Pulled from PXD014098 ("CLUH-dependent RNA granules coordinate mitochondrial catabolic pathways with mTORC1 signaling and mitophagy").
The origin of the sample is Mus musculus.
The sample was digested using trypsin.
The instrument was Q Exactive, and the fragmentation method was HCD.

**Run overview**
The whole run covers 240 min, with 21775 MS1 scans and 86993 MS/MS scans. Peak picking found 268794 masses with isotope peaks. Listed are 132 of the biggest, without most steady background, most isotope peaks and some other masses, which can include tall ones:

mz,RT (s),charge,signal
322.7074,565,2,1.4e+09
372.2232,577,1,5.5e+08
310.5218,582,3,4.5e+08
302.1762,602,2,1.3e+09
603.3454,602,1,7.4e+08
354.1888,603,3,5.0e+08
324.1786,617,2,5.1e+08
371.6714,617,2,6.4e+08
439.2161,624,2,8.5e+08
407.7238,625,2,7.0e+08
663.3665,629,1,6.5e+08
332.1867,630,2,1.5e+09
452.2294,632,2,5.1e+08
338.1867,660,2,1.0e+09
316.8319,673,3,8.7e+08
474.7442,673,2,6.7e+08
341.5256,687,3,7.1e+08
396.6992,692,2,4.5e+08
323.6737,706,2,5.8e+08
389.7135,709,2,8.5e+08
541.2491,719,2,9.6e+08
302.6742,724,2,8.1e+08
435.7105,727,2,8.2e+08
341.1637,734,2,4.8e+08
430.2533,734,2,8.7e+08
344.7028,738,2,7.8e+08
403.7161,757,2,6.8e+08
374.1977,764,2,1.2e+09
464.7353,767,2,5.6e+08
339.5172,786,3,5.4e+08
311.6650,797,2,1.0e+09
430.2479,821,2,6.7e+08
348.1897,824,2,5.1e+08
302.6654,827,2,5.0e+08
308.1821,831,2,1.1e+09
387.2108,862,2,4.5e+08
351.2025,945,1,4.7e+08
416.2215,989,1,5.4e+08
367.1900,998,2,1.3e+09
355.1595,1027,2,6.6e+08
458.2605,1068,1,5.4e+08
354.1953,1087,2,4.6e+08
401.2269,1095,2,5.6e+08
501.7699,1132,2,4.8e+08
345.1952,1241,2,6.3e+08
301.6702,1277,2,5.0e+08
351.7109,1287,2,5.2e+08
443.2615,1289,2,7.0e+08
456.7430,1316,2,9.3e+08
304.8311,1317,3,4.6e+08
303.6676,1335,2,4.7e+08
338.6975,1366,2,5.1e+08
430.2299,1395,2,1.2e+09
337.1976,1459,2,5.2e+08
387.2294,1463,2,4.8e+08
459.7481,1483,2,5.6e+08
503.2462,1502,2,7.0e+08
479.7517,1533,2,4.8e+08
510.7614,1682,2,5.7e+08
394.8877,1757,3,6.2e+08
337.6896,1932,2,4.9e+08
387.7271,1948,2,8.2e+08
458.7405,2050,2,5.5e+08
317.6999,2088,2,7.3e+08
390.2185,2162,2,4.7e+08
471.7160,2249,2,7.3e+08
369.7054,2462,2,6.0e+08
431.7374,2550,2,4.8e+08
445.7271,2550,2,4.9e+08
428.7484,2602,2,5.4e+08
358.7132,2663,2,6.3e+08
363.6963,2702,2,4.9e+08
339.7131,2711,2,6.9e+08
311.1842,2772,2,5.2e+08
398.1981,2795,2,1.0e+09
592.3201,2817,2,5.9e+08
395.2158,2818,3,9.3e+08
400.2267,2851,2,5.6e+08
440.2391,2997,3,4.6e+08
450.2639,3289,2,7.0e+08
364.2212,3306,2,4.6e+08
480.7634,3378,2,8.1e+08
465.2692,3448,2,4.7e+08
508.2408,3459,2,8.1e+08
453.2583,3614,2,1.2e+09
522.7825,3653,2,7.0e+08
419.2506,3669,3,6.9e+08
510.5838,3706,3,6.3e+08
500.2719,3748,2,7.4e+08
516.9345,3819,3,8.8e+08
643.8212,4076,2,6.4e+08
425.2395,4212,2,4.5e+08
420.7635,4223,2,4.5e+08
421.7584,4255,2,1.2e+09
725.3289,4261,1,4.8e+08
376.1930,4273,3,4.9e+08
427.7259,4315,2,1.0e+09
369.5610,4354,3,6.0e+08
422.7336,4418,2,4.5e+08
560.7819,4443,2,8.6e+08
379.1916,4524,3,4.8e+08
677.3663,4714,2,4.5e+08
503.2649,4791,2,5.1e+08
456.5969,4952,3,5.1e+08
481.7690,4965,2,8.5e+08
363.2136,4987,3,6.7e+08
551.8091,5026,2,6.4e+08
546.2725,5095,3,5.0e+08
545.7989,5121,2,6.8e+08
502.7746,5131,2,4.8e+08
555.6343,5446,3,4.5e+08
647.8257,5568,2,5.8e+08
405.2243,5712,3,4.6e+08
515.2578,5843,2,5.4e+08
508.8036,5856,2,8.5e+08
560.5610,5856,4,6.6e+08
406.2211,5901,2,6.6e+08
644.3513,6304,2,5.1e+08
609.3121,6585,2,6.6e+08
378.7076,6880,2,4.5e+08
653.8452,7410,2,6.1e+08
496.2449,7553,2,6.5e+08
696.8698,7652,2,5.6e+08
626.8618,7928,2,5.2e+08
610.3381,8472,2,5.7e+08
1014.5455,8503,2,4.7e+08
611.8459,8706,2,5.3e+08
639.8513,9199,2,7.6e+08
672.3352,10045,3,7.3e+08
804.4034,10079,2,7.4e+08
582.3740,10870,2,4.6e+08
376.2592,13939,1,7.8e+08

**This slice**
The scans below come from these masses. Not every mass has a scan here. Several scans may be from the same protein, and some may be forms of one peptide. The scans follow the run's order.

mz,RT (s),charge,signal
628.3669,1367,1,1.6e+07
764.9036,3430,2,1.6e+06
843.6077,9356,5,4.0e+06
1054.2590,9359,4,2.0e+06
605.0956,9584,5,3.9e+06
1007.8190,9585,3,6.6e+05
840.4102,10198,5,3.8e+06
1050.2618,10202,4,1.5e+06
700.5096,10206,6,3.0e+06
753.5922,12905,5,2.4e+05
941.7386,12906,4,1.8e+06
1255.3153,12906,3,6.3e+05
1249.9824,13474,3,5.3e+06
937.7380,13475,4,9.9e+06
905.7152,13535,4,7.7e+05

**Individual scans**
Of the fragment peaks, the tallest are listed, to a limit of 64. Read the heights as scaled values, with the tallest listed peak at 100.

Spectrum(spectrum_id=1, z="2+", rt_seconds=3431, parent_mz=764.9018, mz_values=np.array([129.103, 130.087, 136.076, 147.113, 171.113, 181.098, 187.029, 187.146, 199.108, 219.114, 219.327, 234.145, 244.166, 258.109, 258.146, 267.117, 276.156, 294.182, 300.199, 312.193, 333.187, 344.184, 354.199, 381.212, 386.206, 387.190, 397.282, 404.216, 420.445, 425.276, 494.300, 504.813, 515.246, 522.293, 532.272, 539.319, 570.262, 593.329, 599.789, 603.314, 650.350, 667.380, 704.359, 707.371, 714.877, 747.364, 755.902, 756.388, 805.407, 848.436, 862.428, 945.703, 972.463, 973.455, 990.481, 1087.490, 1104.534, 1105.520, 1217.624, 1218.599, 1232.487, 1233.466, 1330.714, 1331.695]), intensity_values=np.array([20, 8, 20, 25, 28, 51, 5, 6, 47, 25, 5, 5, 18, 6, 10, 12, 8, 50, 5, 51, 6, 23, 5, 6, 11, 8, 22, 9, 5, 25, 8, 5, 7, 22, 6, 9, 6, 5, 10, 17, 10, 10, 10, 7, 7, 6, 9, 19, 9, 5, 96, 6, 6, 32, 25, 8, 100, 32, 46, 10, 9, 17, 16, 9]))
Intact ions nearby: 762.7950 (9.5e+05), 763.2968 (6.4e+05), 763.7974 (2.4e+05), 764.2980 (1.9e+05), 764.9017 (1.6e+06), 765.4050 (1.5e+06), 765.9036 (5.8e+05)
Fragment annotation: y1 +K 147.11, y2 +E 276.16, y3 +Q 404.22, y4 +Q 532.27, y5 +A 603.31, y6 +T 704.36, y7 +T 805.41, y8 +G 862.43, y9 +Q 990.48, y10 +N 1104.53, y11 +L 1217.62, y12 +L 1330.71, b2 +PT 199.11, b3 +L 312.19, b4 +L 425.28, b5 +N 539.32, b6 +Q 667.38, y1-H2O 129.10, y1-NH3 130.09, y2-H2O 258.15, y3-H2O 386.21, y3-NH3 387.19, y4-NH3 515.25, y9-NH3 973.46, b2-H2O 181.10, b3-H2O 294.18, b5-NH3 522.29, b6-NH3 650.35, b7-NH3 707.37, a2 171.11, a4 397.28, precursor-H2O 2+ 755.90, precursor-NH3 2+ 756.39, internal QE 258.11
Possible peptides:
- PTLLNQGTTAQQEK [secure, 99%]
From: Peroxisomal acyl-coenzyme A oxidase 1 (Acox1, Q9R0H0)

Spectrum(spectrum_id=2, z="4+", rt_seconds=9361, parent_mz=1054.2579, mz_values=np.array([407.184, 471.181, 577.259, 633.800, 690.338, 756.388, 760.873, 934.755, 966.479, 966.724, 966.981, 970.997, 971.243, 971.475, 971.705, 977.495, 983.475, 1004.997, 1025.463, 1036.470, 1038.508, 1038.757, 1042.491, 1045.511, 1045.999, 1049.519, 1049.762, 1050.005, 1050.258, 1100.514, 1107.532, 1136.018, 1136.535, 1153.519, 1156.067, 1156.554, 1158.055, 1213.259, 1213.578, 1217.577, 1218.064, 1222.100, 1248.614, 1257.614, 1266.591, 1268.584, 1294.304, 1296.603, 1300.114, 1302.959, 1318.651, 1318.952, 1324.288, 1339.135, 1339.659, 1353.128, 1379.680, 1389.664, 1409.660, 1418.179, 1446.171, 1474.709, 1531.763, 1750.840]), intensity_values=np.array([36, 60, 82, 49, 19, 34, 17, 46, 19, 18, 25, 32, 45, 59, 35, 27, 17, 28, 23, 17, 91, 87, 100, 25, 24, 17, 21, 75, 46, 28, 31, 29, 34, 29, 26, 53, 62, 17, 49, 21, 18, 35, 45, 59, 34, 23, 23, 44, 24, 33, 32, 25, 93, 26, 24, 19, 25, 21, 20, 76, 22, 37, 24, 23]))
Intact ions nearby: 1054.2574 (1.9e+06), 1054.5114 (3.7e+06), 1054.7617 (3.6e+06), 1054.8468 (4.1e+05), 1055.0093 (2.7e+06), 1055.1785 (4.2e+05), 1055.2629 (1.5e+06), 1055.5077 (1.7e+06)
Fragment annotation: y18 2+ 977.50, y20 2+ +EM 1107.53, y21 2+ +T 1158.06, y22 2+ +Q 1222.10, y23 2+ +A 1257.61, y24 2+ +Y 1339.14, y25 2+ +T 1389.66, y26 2+ +G 1418.18, y27 2+ +I 1474.71, y27 3+ 983.48, y34 3+ 1248.61, y35 3+ +H 1294.30, b3 +WM[Oxidation]H 471.18, b8 1025.46, b9 +Q 1153.52, b9 2+ 577.26, b10 +I 1266.59, b10 2+ 633.80, b11 +I 1379.68, b11 2+ 690.34, b35 3+ 1324.29, y22-NH3 2+ 1213.58, y26-NH3 2+ 1409.66, b3-CH4SO 407.18, b13-NH3 2+ 760.87, precursor-H2O 4+ 1049.76, precursor-NH3 4+ 1050.01, precursor-NH3 4+ isotope 1050.26
Possible peptides:
- WM[Oxidation]HPSQELQIIGTYAQTEMGHGTHLRGLETTATYDPK [probable, 90%]
From: Peroxisomal acyl-coenzyme A oxidase 1 (Acox1, Q9R0H0)

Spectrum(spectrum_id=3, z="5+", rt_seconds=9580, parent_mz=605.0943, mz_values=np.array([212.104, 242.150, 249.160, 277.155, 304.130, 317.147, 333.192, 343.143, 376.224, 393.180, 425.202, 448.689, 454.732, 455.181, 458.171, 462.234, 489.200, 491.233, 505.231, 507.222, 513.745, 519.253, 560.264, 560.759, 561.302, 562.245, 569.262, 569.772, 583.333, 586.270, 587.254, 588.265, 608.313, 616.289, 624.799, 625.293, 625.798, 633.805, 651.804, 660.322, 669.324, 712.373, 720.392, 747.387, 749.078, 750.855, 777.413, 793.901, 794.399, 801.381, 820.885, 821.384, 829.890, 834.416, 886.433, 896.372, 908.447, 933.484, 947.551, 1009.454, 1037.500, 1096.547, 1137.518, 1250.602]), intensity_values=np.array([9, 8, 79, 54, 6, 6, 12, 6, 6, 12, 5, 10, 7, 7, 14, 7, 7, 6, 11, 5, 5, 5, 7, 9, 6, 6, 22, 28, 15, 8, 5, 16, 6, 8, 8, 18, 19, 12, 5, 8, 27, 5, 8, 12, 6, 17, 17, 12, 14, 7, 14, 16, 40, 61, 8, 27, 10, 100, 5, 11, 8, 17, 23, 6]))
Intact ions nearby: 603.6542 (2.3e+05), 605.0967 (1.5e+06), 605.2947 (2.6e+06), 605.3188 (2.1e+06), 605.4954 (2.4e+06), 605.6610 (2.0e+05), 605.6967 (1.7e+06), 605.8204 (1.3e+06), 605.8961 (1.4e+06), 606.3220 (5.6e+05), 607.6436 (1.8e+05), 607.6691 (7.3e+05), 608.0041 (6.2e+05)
Fragment annotation: y5 583.33, y6 +H 720.39, y7 +G 777.41, y8 +M 908.45, y8 2+ 454.73, y9 +E 1037.50, y9 2+ 519.25, y10 2+ +T 569.77, y11 2+ +Q 633.81, y12 2+ +A 669.32, y13 2+ +Y 750.86, y14 2+ +T 801.38, y15 2+ +G 829.89, y16 2+ +I 886.43, b7 896.37, b7 2+ 448.69, b8 +L 1009.45, b8 2+ 505.23, b9 +Q 1137.52, b9 2+ 569.26, b10 +I 1250.60, b10 2+ 625.80, y11-H2O 2+ 624.80, y11-NH3 2+ 625.29, y12-H2O 2+ 660.32, y15-H2O 2+ 820.89, y15-NH3 2+ 821.38, internal LQ 242.15, internal GTYA 393.18
Possible peptides:
- WMHPSQELQIIGTYAQTEMGHGTHLR [secure, 99%]
From: Peroxisomal acyl-coenzyme A oxidase 1 (Acox1, Q9R0H0)
Probably mixed in: LYVSWVEWK, charge 2, m/z 605.32; its peaks: b2 277.16, y2 333.19, b3 376.22, y3 462.23, y4 561.30, y5 747.39, y6 834.42, y7 933.48, y8 1096.55

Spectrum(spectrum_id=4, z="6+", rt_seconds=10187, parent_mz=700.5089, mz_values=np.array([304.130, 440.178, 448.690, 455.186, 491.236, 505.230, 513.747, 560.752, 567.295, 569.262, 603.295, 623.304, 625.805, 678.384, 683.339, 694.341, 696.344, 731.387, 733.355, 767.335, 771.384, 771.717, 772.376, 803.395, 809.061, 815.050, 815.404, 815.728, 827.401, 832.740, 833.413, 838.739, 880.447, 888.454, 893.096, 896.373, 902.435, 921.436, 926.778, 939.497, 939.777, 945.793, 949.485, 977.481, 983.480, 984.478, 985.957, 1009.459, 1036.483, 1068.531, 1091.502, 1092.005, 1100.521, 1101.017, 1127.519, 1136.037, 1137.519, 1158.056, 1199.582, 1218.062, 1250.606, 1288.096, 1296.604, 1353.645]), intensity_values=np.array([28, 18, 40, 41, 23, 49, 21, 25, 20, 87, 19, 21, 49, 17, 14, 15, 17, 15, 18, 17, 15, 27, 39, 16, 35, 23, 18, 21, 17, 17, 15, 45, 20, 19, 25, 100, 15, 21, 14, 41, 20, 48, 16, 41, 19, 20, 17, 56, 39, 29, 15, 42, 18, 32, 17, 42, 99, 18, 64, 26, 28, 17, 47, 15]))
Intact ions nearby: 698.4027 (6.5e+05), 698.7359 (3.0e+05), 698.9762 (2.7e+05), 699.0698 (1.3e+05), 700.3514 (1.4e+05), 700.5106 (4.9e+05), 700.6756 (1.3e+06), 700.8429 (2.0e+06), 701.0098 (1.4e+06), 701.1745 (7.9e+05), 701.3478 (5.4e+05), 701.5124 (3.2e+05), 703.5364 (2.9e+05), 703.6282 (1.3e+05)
Compared with scan 2, this peptide measures about 15.99 Da lighter. Shared peaks include that scan's y21 2+ and y27 3+. Moved by the same mass, divided by the ion's charge: that scan's b3 to 455.19, b8 to 1009.46, b9 to 1137.52, b9 2+ to 569.26, b10 to 1250.61.
Fragment annotation: y5 623.30, y6 +A 694.34, y16 2+ 880.45, y21 2+ 1158.06, y21 3+ 772.38, y23 3+ +AQ 838.74, y24 3+ +Y 893.10, y25 3+ +T 926.78, y26 3+ +G 945.79, y27 3+ +I 983.48, b3 +WMH 455.19, b6 +PSQ 767.34, b7 +E 896.37, b7 2+ 448.69, b8 +L 1009.46, b8 2+ 505.23, b9 +Q 1137.52, b9 2+ 569.26, b10 +I 1250.61, b10 2+ 625.81, b7-NH3 2+ 440.18, b9-NH3 2+ 560.75, b17-NH3 2+ 984.48, internal PSQELQ 683.34
Possible peptides:
- WMHPSQELQIIGTYAQTEMGHGTHLRGLETTATYDPK [probable, 90%]
From: Peroxisomal acyl-coenzyme A oxidase 1 (Acox1, Q9R0H0)

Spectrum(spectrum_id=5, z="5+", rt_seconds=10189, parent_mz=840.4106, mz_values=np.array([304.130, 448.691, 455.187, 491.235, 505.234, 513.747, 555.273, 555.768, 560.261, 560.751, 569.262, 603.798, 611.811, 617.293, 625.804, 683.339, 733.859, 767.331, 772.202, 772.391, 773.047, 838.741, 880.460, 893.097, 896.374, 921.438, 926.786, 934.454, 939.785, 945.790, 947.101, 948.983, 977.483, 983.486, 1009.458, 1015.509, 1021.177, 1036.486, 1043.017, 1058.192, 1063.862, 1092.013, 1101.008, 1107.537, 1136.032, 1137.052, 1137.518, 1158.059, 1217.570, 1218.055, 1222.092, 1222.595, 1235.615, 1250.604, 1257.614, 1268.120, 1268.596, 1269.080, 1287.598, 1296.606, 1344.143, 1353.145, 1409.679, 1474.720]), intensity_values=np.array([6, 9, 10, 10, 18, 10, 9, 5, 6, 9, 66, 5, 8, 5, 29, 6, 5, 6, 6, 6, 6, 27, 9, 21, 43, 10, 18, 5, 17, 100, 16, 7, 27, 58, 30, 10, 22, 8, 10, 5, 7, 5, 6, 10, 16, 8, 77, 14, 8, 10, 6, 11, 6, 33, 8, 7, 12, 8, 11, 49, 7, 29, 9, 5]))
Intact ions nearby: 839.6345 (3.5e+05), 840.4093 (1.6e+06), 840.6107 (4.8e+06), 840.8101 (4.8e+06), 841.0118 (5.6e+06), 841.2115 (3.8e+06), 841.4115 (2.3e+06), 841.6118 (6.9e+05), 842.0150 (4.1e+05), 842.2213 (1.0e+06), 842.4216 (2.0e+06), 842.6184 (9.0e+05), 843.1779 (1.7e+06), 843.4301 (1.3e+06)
The same neutral mass as scan 4, at another charge and at about the same time. Shared peaks include that scan's b10 2+, y16 2+, y21 2+, y23 3+, y24 3+, y25 3+, y26 3+ and y27 3+.
Fragment annotation: y16 2+ 880.46, y17 2+ +H 948.98, y19 2+ +MG 1043.02, y20 2+ +E 1107.54, y21 2+ +T 1158.06, y22 2+ +Q 1222.09, y23 2+ +A 1257.61, y23 3+ 838.74, y24 3+ +Y 893.10, y25 3+ +T 926.79, y26 3+ +G 945.79, y27 2+ +I 1474.72, y27 3+ 983.49, y28 3+ +I 1021.18, y29 3+ +Q 1063.86, b3 +WMH 455.19, b6 +PSQ 767.33, b7 +E 896.37, b7 2+ 448.69, b8 +L 1009.46, b8 2+ 505.23, b9 +Q 1137.52, b9 2+ 569.26, b10 +I 1250.60, b10 2+ 625.80, b9-H2O 2+ 560.26, b9-NH3 2+ 560.75, b10-NH3 2+ 617.29, internal PSQELQ 683.34, y22 2+ isotope 1222.60
Possible peptides:
- WMHPSQELQIIGTYAQTEMGHGTHLRGLETTATYDPK [probable, 90%]
From: Peroxisomal acyl-coenzyme A oxidase 1 (Acox1, Q9R0H0)

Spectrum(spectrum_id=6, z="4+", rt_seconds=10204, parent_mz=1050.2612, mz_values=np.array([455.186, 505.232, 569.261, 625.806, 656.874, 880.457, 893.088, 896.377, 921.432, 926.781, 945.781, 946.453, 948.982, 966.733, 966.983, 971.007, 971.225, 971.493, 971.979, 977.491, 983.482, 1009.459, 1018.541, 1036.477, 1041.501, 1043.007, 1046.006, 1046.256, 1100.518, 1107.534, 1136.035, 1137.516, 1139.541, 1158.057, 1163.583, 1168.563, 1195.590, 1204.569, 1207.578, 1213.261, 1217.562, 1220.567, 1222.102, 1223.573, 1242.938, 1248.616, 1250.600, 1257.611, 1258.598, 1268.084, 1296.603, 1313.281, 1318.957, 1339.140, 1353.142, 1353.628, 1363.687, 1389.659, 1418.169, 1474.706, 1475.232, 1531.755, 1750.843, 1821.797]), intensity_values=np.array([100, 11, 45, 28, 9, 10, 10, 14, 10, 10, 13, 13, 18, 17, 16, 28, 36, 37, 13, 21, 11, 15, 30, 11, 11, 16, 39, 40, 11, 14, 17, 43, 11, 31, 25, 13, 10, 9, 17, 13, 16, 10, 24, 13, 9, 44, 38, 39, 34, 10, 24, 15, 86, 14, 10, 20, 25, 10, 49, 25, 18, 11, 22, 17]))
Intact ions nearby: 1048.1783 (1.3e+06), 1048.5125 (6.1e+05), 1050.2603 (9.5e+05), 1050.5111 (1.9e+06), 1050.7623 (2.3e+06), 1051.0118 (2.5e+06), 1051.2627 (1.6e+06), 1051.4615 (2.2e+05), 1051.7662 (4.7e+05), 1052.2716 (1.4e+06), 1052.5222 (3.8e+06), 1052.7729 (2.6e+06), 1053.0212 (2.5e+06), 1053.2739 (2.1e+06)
Same neutral mass as scan 5, in a different charge state and at about the same time. Shared peaks include that scan's y21 2+, y22 2+, y23 2+, y24 3+, y25 3+, y26 3+, y27 2+ and y27 3+.
Fragment annotation: y11 1195.59, y16 2+ 880.46, y17 2+ +H 948.98, y18 2+ +G 977.49, y19 2+ +M 1043.01, y20 2+ +E 1107.53, y21 2+ +T 1158.06, y22 2+ +Q 1222.10, y23 2+ +A 1257.61, y24 2+ +Y 1339.14, y24 3+ 893.09, y25 2+ +T 1389.66, y25 3+ 926.78, y26 2+ +G 1418.17, y26 3+ 945.78, y27 2+ +I 1474.71, y27 3+ 983.48, y34 3+ 1248.62, b3 +WMH 455.19, b7 896.38, b8 +L 1009.46, b8 2+ 505.23, b9 +Q 1137.52, b9 2+ 569.26, b10 +I 1250.60, b10 2+ 625.81, b11 +I 1363.69, b35 3+ 1318.96, precursor-NH3 4+ 1046.01, precursor-NH3 4+ isotope 1046.26
Possible peptides:
- WMHPSQELQIIGTYAQTEMGHGTHLRGLETTATYDPK [secure, 98%]
From: Peroxisomal acyl-coenzyme A oxidase 1 (Acox1, Q9R0H0)

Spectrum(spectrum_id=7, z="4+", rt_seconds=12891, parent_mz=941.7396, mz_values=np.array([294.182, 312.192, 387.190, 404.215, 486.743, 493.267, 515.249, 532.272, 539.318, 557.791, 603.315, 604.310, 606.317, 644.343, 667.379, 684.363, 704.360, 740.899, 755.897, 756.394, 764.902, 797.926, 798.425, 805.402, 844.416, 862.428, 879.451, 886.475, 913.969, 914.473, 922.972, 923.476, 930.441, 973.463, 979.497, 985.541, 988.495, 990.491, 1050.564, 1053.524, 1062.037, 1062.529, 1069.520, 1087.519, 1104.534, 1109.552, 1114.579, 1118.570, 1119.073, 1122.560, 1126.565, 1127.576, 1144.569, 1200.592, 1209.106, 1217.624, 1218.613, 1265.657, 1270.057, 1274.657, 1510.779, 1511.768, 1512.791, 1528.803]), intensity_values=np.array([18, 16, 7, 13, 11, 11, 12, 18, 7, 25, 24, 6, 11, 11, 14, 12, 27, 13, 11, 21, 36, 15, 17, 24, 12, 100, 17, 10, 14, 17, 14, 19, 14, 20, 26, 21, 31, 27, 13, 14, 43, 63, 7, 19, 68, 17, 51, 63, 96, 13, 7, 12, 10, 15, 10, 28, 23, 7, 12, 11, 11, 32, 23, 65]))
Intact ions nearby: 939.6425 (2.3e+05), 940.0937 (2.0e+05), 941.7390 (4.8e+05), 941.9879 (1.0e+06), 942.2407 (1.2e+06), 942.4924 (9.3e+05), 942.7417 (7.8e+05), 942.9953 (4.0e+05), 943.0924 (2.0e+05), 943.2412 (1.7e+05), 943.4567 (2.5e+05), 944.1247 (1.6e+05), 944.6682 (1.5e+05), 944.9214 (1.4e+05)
Relative to scan 1, this peptide measures about 2235.14 Da heavier. Recurring here: scan 1's y4, y5, y6, y7, y8, y9, y10 and y11.
Fragment annotation: y3 +QEK 404.22, y4 +Q 532.27, y5 +A 603.32, y6 +T 704.36, y7 +T 805.40, y8 +G 862.43, y9 +Q 990.49, y10 +N 1104.53, y11 +L 1217.62, y14 +PTL 1528.80, y14 2+ 764.90, b7 886.48, b8 +V 985.54, b8 2+ 493.27, b9 +E 1114.58, b9 2+ 557.79, b10 2+ +P 606.32, b12 2+ +VG 684.36, b13 2+ +L 740.90, b14 2+ +N 797.93, b15 2+ +Y 879.45, b16 2+ +S 922.97, b17 2+ +M 988.50, b18 2+ +F 1062.04, b19 2+ +I 1118.57, y3-NH3 387.19, y4-NH3 515.25, y8-H2O 844.42, y9-NH3 973.46, y9-H2O 2+ 486.74, y10-NH3 1087.52, y11-NH3 1200.59, y14-H2O 1510.78, y14-NH3 1511.77, y14-H2O 2+ 755.90, y14-NH3 2+ 756.39, y22-H2O 2+ 1218.61, b16-H2O 2+ 913.97, b16-NH3 2+ 914.47, b17-H2O 2+ 979.50, b18-NH3 2+ 1053.52, b19-H2O 2+ 1109.55, b21-NH3 2+ 1209.11, b22-NH3 2+ 1265.66, internal IPT-H2O 294.18, internal IPT 312.19, internal PTLLN 539.32, internal PVGLNY 644.34, internal PTLLNQ 667.38, b14 2+ isotope 798.43, b16 2+ isotope 923.48, b18 2+ isotope 1062.53, b19 2+ isotope 1119.07
Possible peptides:
- KLHM[Oxidation]VNFVEPVGLNYSMFIPTLLNQGTTAQQEK [secure, 99%]
From: Peroxisomal acyl-coenzyme A oxidase 1 (Acox1, Q9R0H0)

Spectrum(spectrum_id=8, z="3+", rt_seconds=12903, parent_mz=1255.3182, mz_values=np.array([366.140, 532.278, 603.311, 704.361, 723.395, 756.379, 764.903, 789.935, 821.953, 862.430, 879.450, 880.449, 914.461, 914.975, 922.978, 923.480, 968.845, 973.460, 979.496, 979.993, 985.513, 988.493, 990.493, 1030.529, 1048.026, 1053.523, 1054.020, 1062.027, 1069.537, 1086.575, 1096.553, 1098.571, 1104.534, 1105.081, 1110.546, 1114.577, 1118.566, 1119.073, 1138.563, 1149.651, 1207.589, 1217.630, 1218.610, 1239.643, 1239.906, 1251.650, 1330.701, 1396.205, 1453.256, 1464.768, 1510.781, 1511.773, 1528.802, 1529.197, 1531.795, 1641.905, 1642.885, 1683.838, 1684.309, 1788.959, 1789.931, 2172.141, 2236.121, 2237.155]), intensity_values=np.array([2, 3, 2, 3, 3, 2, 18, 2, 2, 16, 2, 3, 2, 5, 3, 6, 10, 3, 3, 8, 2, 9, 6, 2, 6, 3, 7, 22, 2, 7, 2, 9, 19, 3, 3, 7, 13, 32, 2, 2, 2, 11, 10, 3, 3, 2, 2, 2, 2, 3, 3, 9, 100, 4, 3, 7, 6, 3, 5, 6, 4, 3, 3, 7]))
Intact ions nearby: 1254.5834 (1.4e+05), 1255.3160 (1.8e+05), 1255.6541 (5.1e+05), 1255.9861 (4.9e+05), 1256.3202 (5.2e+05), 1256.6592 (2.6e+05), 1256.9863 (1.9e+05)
Same neutral mass as scan 7, at another charge and at about the same time. Shared peaks include that scan's y5, y6, y8, y9, y10, y11, y14 and y14 2+.
Fragment annotation: y4 532.28, y5 +A 603.31, y6 +T 704.36, y8 +GT 862.43, y9 +Q 990.49, y10 +N 1104.53, y11 +L 1217.63, y12 +L 1330.70, y14 +PT 1528.80, y14 2+ 764.90, y15 +I 1641.91, y16 +F 1788.96, b9 1114.58, b15 2+ 879.45, b16 2+ +S 922.98, b17 2+ +M 988.49, b18 2+ +F 1062.03, b19 +I 2236.12, b19 2+ 1118.57, y9-NH3 973.46, y14-H2O 1510.78, y14-NH3 1511.77, y14-NH3 2+ 756.38, y22-H2O 2+ 1218.61, b9-H2O 1096.55, b16-NH3 2+ 914.46, b17-H2O 2+ 979.50, b17-NH3 2+ 979.99, b18-NH3 2+ 1053.52, b19-CH4SO 2172.14, a9 1086.58, b16 2+ isotope 923.48, b18-NH3 2+ isotope 1054.02, b19 2+ isotope 1119.07
Possible peptides:
- KLHM[Oxidation]VNFVEPVGLNYSMFIPTLLNQGTTAQQEK [uncertain, 50%]
- KLHMVNFVEPVGLNYSM[Oxidation]FIPTLLNQGTTAQQEK [uncertain, 40%]
The fragments leave the site open.
From: Peroxisomal acyl-coenzyme A oxidase 1 (Acox1, Q9R0H0)

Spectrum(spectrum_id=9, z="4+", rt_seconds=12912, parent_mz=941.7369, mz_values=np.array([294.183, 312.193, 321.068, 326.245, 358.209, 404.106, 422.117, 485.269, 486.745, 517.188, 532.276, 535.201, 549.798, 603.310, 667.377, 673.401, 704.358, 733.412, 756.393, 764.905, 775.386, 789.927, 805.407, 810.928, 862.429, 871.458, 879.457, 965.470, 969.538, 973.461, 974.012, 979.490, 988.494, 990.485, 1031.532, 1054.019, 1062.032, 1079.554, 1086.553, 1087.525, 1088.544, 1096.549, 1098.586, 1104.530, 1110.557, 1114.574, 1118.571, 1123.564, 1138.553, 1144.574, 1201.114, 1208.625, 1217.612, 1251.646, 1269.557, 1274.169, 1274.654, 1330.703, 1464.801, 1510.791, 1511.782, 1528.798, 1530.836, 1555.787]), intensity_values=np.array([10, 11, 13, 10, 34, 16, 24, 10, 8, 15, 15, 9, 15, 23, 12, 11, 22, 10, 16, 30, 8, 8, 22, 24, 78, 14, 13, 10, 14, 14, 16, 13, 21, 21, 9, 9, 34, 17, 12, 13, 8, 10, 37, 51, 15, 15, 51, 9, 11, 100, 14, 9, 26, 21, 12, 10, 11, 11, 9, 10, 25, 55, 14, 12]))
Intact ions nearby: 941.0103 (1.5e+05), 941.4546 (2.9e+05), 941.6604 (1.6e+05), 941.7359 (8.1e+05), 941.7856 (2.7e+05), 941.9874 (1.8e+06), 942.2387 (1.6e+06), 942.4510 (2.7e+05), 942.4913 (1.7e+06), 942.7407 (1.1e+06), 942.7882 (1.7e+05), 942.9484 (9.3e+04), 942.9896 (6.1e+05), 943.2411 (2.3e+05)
The same precursor as scan 7 and at about the same time. A modification may sit on another residue here, which would move the fragments between the two sites. Shared peaks include that scan's y6, y7, y8, y9, y10, y11, y14 and y14 2+.
Fragment annotation: y4 532.28, y5 +A 603.31, y6 +T 704.36, y7 +T 805.41, y8 +G 862.43, y9 +Q 990.49, y10 +N 1104.53, y11 +L 1217.61, y12 +L 1330.70, y14 +PT 1528.80, y14 2+ 764.91, b8 969.54, b8 2+ 485.27, b9 +E 1098.59, b9 2+ 549.80, b13 1464.80, b14 2+ +N 789.93, b15 2+ +Y 871.46, b17 2+ +SM[Oxidation] 988.49, b18 2+ +F 1062.03, b19 2+ +I 1118.57, b22 2+ +PTL 1274.17, y9-NH3 973.46, y9-H2O 2+ 486.75, y14-H2O 1510.79, y14-NH3 1511.78, y14-NH3 2+ 756.39, b17-H2O 2+ 979.49, b21-H2O 2+ 1208.63, internal IPT-H2O 294.18, internal IPT 312.19, internal PTLLNQ 667.38
Possible peptides:
- KLHMVNFVEPVGLNYSM[Oxidation]FIPTLLNQGTTAQQEK [secure, 99%]
From: Peroxisomal acyl-coenzyme A oxidase 1 (Acox1, Q9R0H0)

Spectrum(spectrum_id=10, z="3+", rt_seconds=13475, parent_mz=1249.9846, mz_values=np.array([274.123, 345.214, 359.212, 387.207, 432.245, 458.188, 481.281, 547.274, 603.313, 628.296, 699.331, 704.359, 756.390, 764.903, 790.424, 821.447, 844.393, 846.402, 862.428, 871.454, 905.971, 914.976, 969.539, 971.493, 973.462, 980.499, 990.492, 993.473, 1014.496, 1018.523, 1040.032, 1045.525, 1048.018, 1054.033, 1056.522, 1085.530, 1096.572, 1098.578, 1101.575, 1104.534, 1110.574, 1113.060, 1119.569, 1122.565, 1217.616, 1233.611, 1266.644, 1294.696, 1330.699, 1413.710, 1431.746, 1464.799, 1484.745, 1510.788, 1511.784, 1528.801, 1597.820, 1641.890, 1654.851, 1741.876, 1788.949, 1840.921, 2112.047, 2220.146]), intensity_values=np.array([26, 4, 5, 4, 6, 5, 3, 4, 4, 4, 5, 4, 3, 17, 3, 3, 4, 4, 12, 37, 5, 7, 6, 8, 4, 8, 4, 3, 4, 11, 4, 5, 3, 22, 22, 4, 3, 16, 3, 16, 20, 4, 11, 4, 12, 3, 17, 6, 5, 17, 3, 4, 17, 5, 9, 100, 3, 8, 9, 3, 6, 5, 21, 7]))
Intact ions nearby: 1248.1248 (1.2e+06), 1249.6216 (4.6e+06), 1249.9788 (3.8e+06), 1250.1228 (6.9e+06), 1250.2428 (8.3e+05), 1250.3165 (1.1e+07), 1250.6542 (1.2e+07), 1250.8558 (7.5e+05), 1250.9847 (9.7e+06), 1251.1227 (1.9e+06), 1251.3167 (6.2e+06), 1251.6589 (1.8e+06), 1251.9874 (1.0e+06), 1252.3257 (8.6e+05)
Relative to scan 9, this peptide measures about 15.99 Da lighter. Recurring here: that scan's y6, y8, y9, y10, y11, y12, y14 and y14 2+. Moved by the same mass, divided by the ion's charge: scan 9's b17 2+ to 980.50, b18 2+ to 1054.03, b19 2+ to 1110.57.
Fragment annotation: y5 603.31, y6 +T 704.36, y8 +GT 862.43, y9 +Q 990.49, y10 +N 1104.53, y11 +L 1217.62, y12 +L 1330.70, y13 +T 1431.75, y14 +P 1528.80, y14 2+ 764.90, y15 +I 1641.89, y15 2+ 821.45, y16 +F 1788.95, b8 969.54, b9 +E 1098.58, b11 +PV 1294.70, b13 +GL 1464.80, b15 2+ +NY 871.45, b16 2+ +S 914.98, b17 2+ +M 980.50, b18 2+ +F 1054.03, b19 +I 2220.15, b19 2+ 1110.57, y9-NH3 973.46, y14-H2O 1510.79, y14-NH3 1511.78, y14-NH3 2+ 756.39, b16-H2O 2+ 905.97, b17-H2O 2+ 971.49, b18-NH3 2+ 1045.53, b19-H2O 2+ 1101.58, internal PVGLN 481.28
Possible peptides:
- KLHMVNFVEPVGLNYSMFIPTLLNQGTTAQQEK [secure, 99%]
From: Peroxisomal acyl-coenzyme A oxidase 1 (Acox1, Q9R0H0)
Probably mixed in: AMALPSSGEGLAFFTFPNIDSPTK, charge 2, m/z 1249.62; its peaks: b3 274.12, y3 345.21, b4 387.21, y4 432.25, y5 547.27, b9 844.39, b11 1014.50, y9 1018.52, b12 1085.53, y10 1119.57, y11 1266.64, y12 1413.71, y13 1484.75, y14 1597.82, y15 1654.85, y17 1840.92, y20 2112.05

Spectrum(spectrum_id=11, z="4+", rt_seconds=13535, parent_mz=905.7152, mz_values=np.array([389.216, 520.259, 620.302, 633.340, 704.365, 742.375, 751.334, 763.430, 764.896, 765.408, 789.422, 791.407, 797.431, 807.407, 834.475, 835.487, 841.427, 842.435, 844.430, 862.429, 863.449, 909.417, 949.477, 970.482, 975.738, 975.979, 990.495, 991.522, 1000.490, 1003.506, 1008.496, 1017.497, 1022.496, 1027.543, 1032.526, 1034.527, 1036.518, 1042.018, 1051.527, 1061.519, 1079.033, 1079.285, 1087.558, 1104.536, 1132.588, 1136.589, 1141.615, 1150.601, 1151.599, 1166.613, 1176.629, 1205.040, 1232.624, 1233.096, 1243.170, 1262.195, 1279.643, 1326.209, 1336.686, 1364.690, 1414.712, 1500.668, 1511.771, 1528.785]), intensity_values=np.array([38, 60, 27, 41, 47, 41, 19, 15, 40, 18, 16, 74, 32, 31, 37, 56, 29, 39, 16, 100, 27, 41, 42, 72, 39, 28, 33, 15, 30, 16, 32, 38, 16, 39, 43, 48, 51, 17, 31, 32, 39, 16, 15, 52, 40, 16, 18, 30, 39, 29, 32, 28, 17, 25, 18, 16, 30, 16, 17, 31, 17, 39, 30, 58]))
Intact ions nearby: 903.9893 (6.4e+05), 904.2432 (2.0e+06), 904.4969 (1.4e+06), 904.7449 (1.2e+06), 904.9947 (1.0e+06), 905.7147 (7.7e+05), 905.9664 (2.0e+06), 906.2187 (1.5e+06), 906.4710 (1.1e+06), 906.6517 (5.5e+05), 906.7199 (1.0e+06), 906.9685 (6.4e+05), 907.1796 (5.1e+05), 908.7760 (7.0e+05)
Relative to scan 10, the neutral mass is about 128.10 Da lighter. Shared peaks include that scan's y6, y8, y9, y10, y14 and y14 2+. Moved by the same mass, divided by the ion's charge: scan 10's b8 to 841.43 (b7 here), b9 to 970.48 (b8 here), b11 to 1166.61 (b10 here), b13 to 1336.69 (b12 here), b15 2+ to 807.41 (b14 2+ here).
Fragment annotation: y6 704.37, y8 +GT 862.43, y9 +Q 990.50, y10 +N 1104.54, y14 1528.79, y14 2+ 764.90, b6 742.38, b7 +V 841.43, b8 +E 970.48, b10 +PV 1166.61, b12 +GL 1336.69, b14 2+ +NY 807.41, y8-H2O 844.43, y13-NH3 1414.71, y14-NH3 1511.77, b20-H2O 2+ 1136.59
Possible peptides:
- LHMVNFVEPVGLNYSMFIPTLLNQGTTAQQEK [probable, 90%]
From: Peroxisomal acyl-coenzyme A oxidase 1 (Acox1, Q9R0H0)

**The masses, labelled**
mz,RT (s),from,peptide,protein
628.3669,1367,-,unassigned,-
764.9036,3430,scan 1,PTLLNQGTTAQQEK,Acox1
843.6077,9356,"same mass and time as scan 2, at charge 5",WM[Oxidation]HPSQELQIIGTYAQTEMGHGTHLRGLETTATYDPK,Acox1
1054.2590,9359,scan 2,WM[Oxidation]HPSQELQIIGTYAQTEMGHGTHLRGLETTATYDPK,Acox1
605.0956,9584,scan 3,WMHPSQELQIIGTYAQTEMGHGTHLR,Acox1
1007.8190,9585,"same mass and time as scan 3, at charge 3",WMHPSQELQIIGTYAQTEMGHGTHLR,Acox1
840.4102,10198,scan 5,WMHPSQELQIIGTYAQTEMGHGTHLRGLETTATYDPK,Acox1
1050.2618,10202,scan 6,WMHPSQELQIIGTYAQTEMGHGTHLRGLETTATYDPK,Acox1
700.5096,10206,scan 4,WMHPSQELQIIGTYAQTEMGHGTHLRGLETTATYDPK,Acox1
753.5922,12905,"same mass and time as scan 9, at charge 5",KLHMVNFVEPVGLNYSM[Oxidation]FIPTLLNQGTTAQQEK,Acox1
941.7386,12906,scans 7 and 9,KLHM[Oxidation]VNFVEPVGLNYSMFIPTLLNQGTTAQQEK,Acox1
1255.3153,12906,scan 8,KLHM[Oxidation]VNFVEPVGLNYSMFIPTLLNQGTTAQQEK (site uncertain),Acox1
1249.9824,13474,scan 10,KLHMVNFVEPVGLNYSMFIPTLLNQGTTAQQEK,Acox1
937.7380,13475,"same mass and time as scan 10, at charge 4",KLHMVNFVEPVGLNYSMFIPTLLNQGTTAQQEK,Acox1
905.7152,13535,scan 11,LHMVNFVEPVGLNYSMFIPTLLNQGTTAQQEK,Acox1

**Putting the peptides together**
- Scans 1, 2, 3, 4, 5, 6, 7, 8, 9, 10 and 11: 5 peptides of Peroxisomal acyl-coenzyme A oxidase 1 (Acox1, Q9R0H0). These scans cover residues 90-159 of its 661 residues.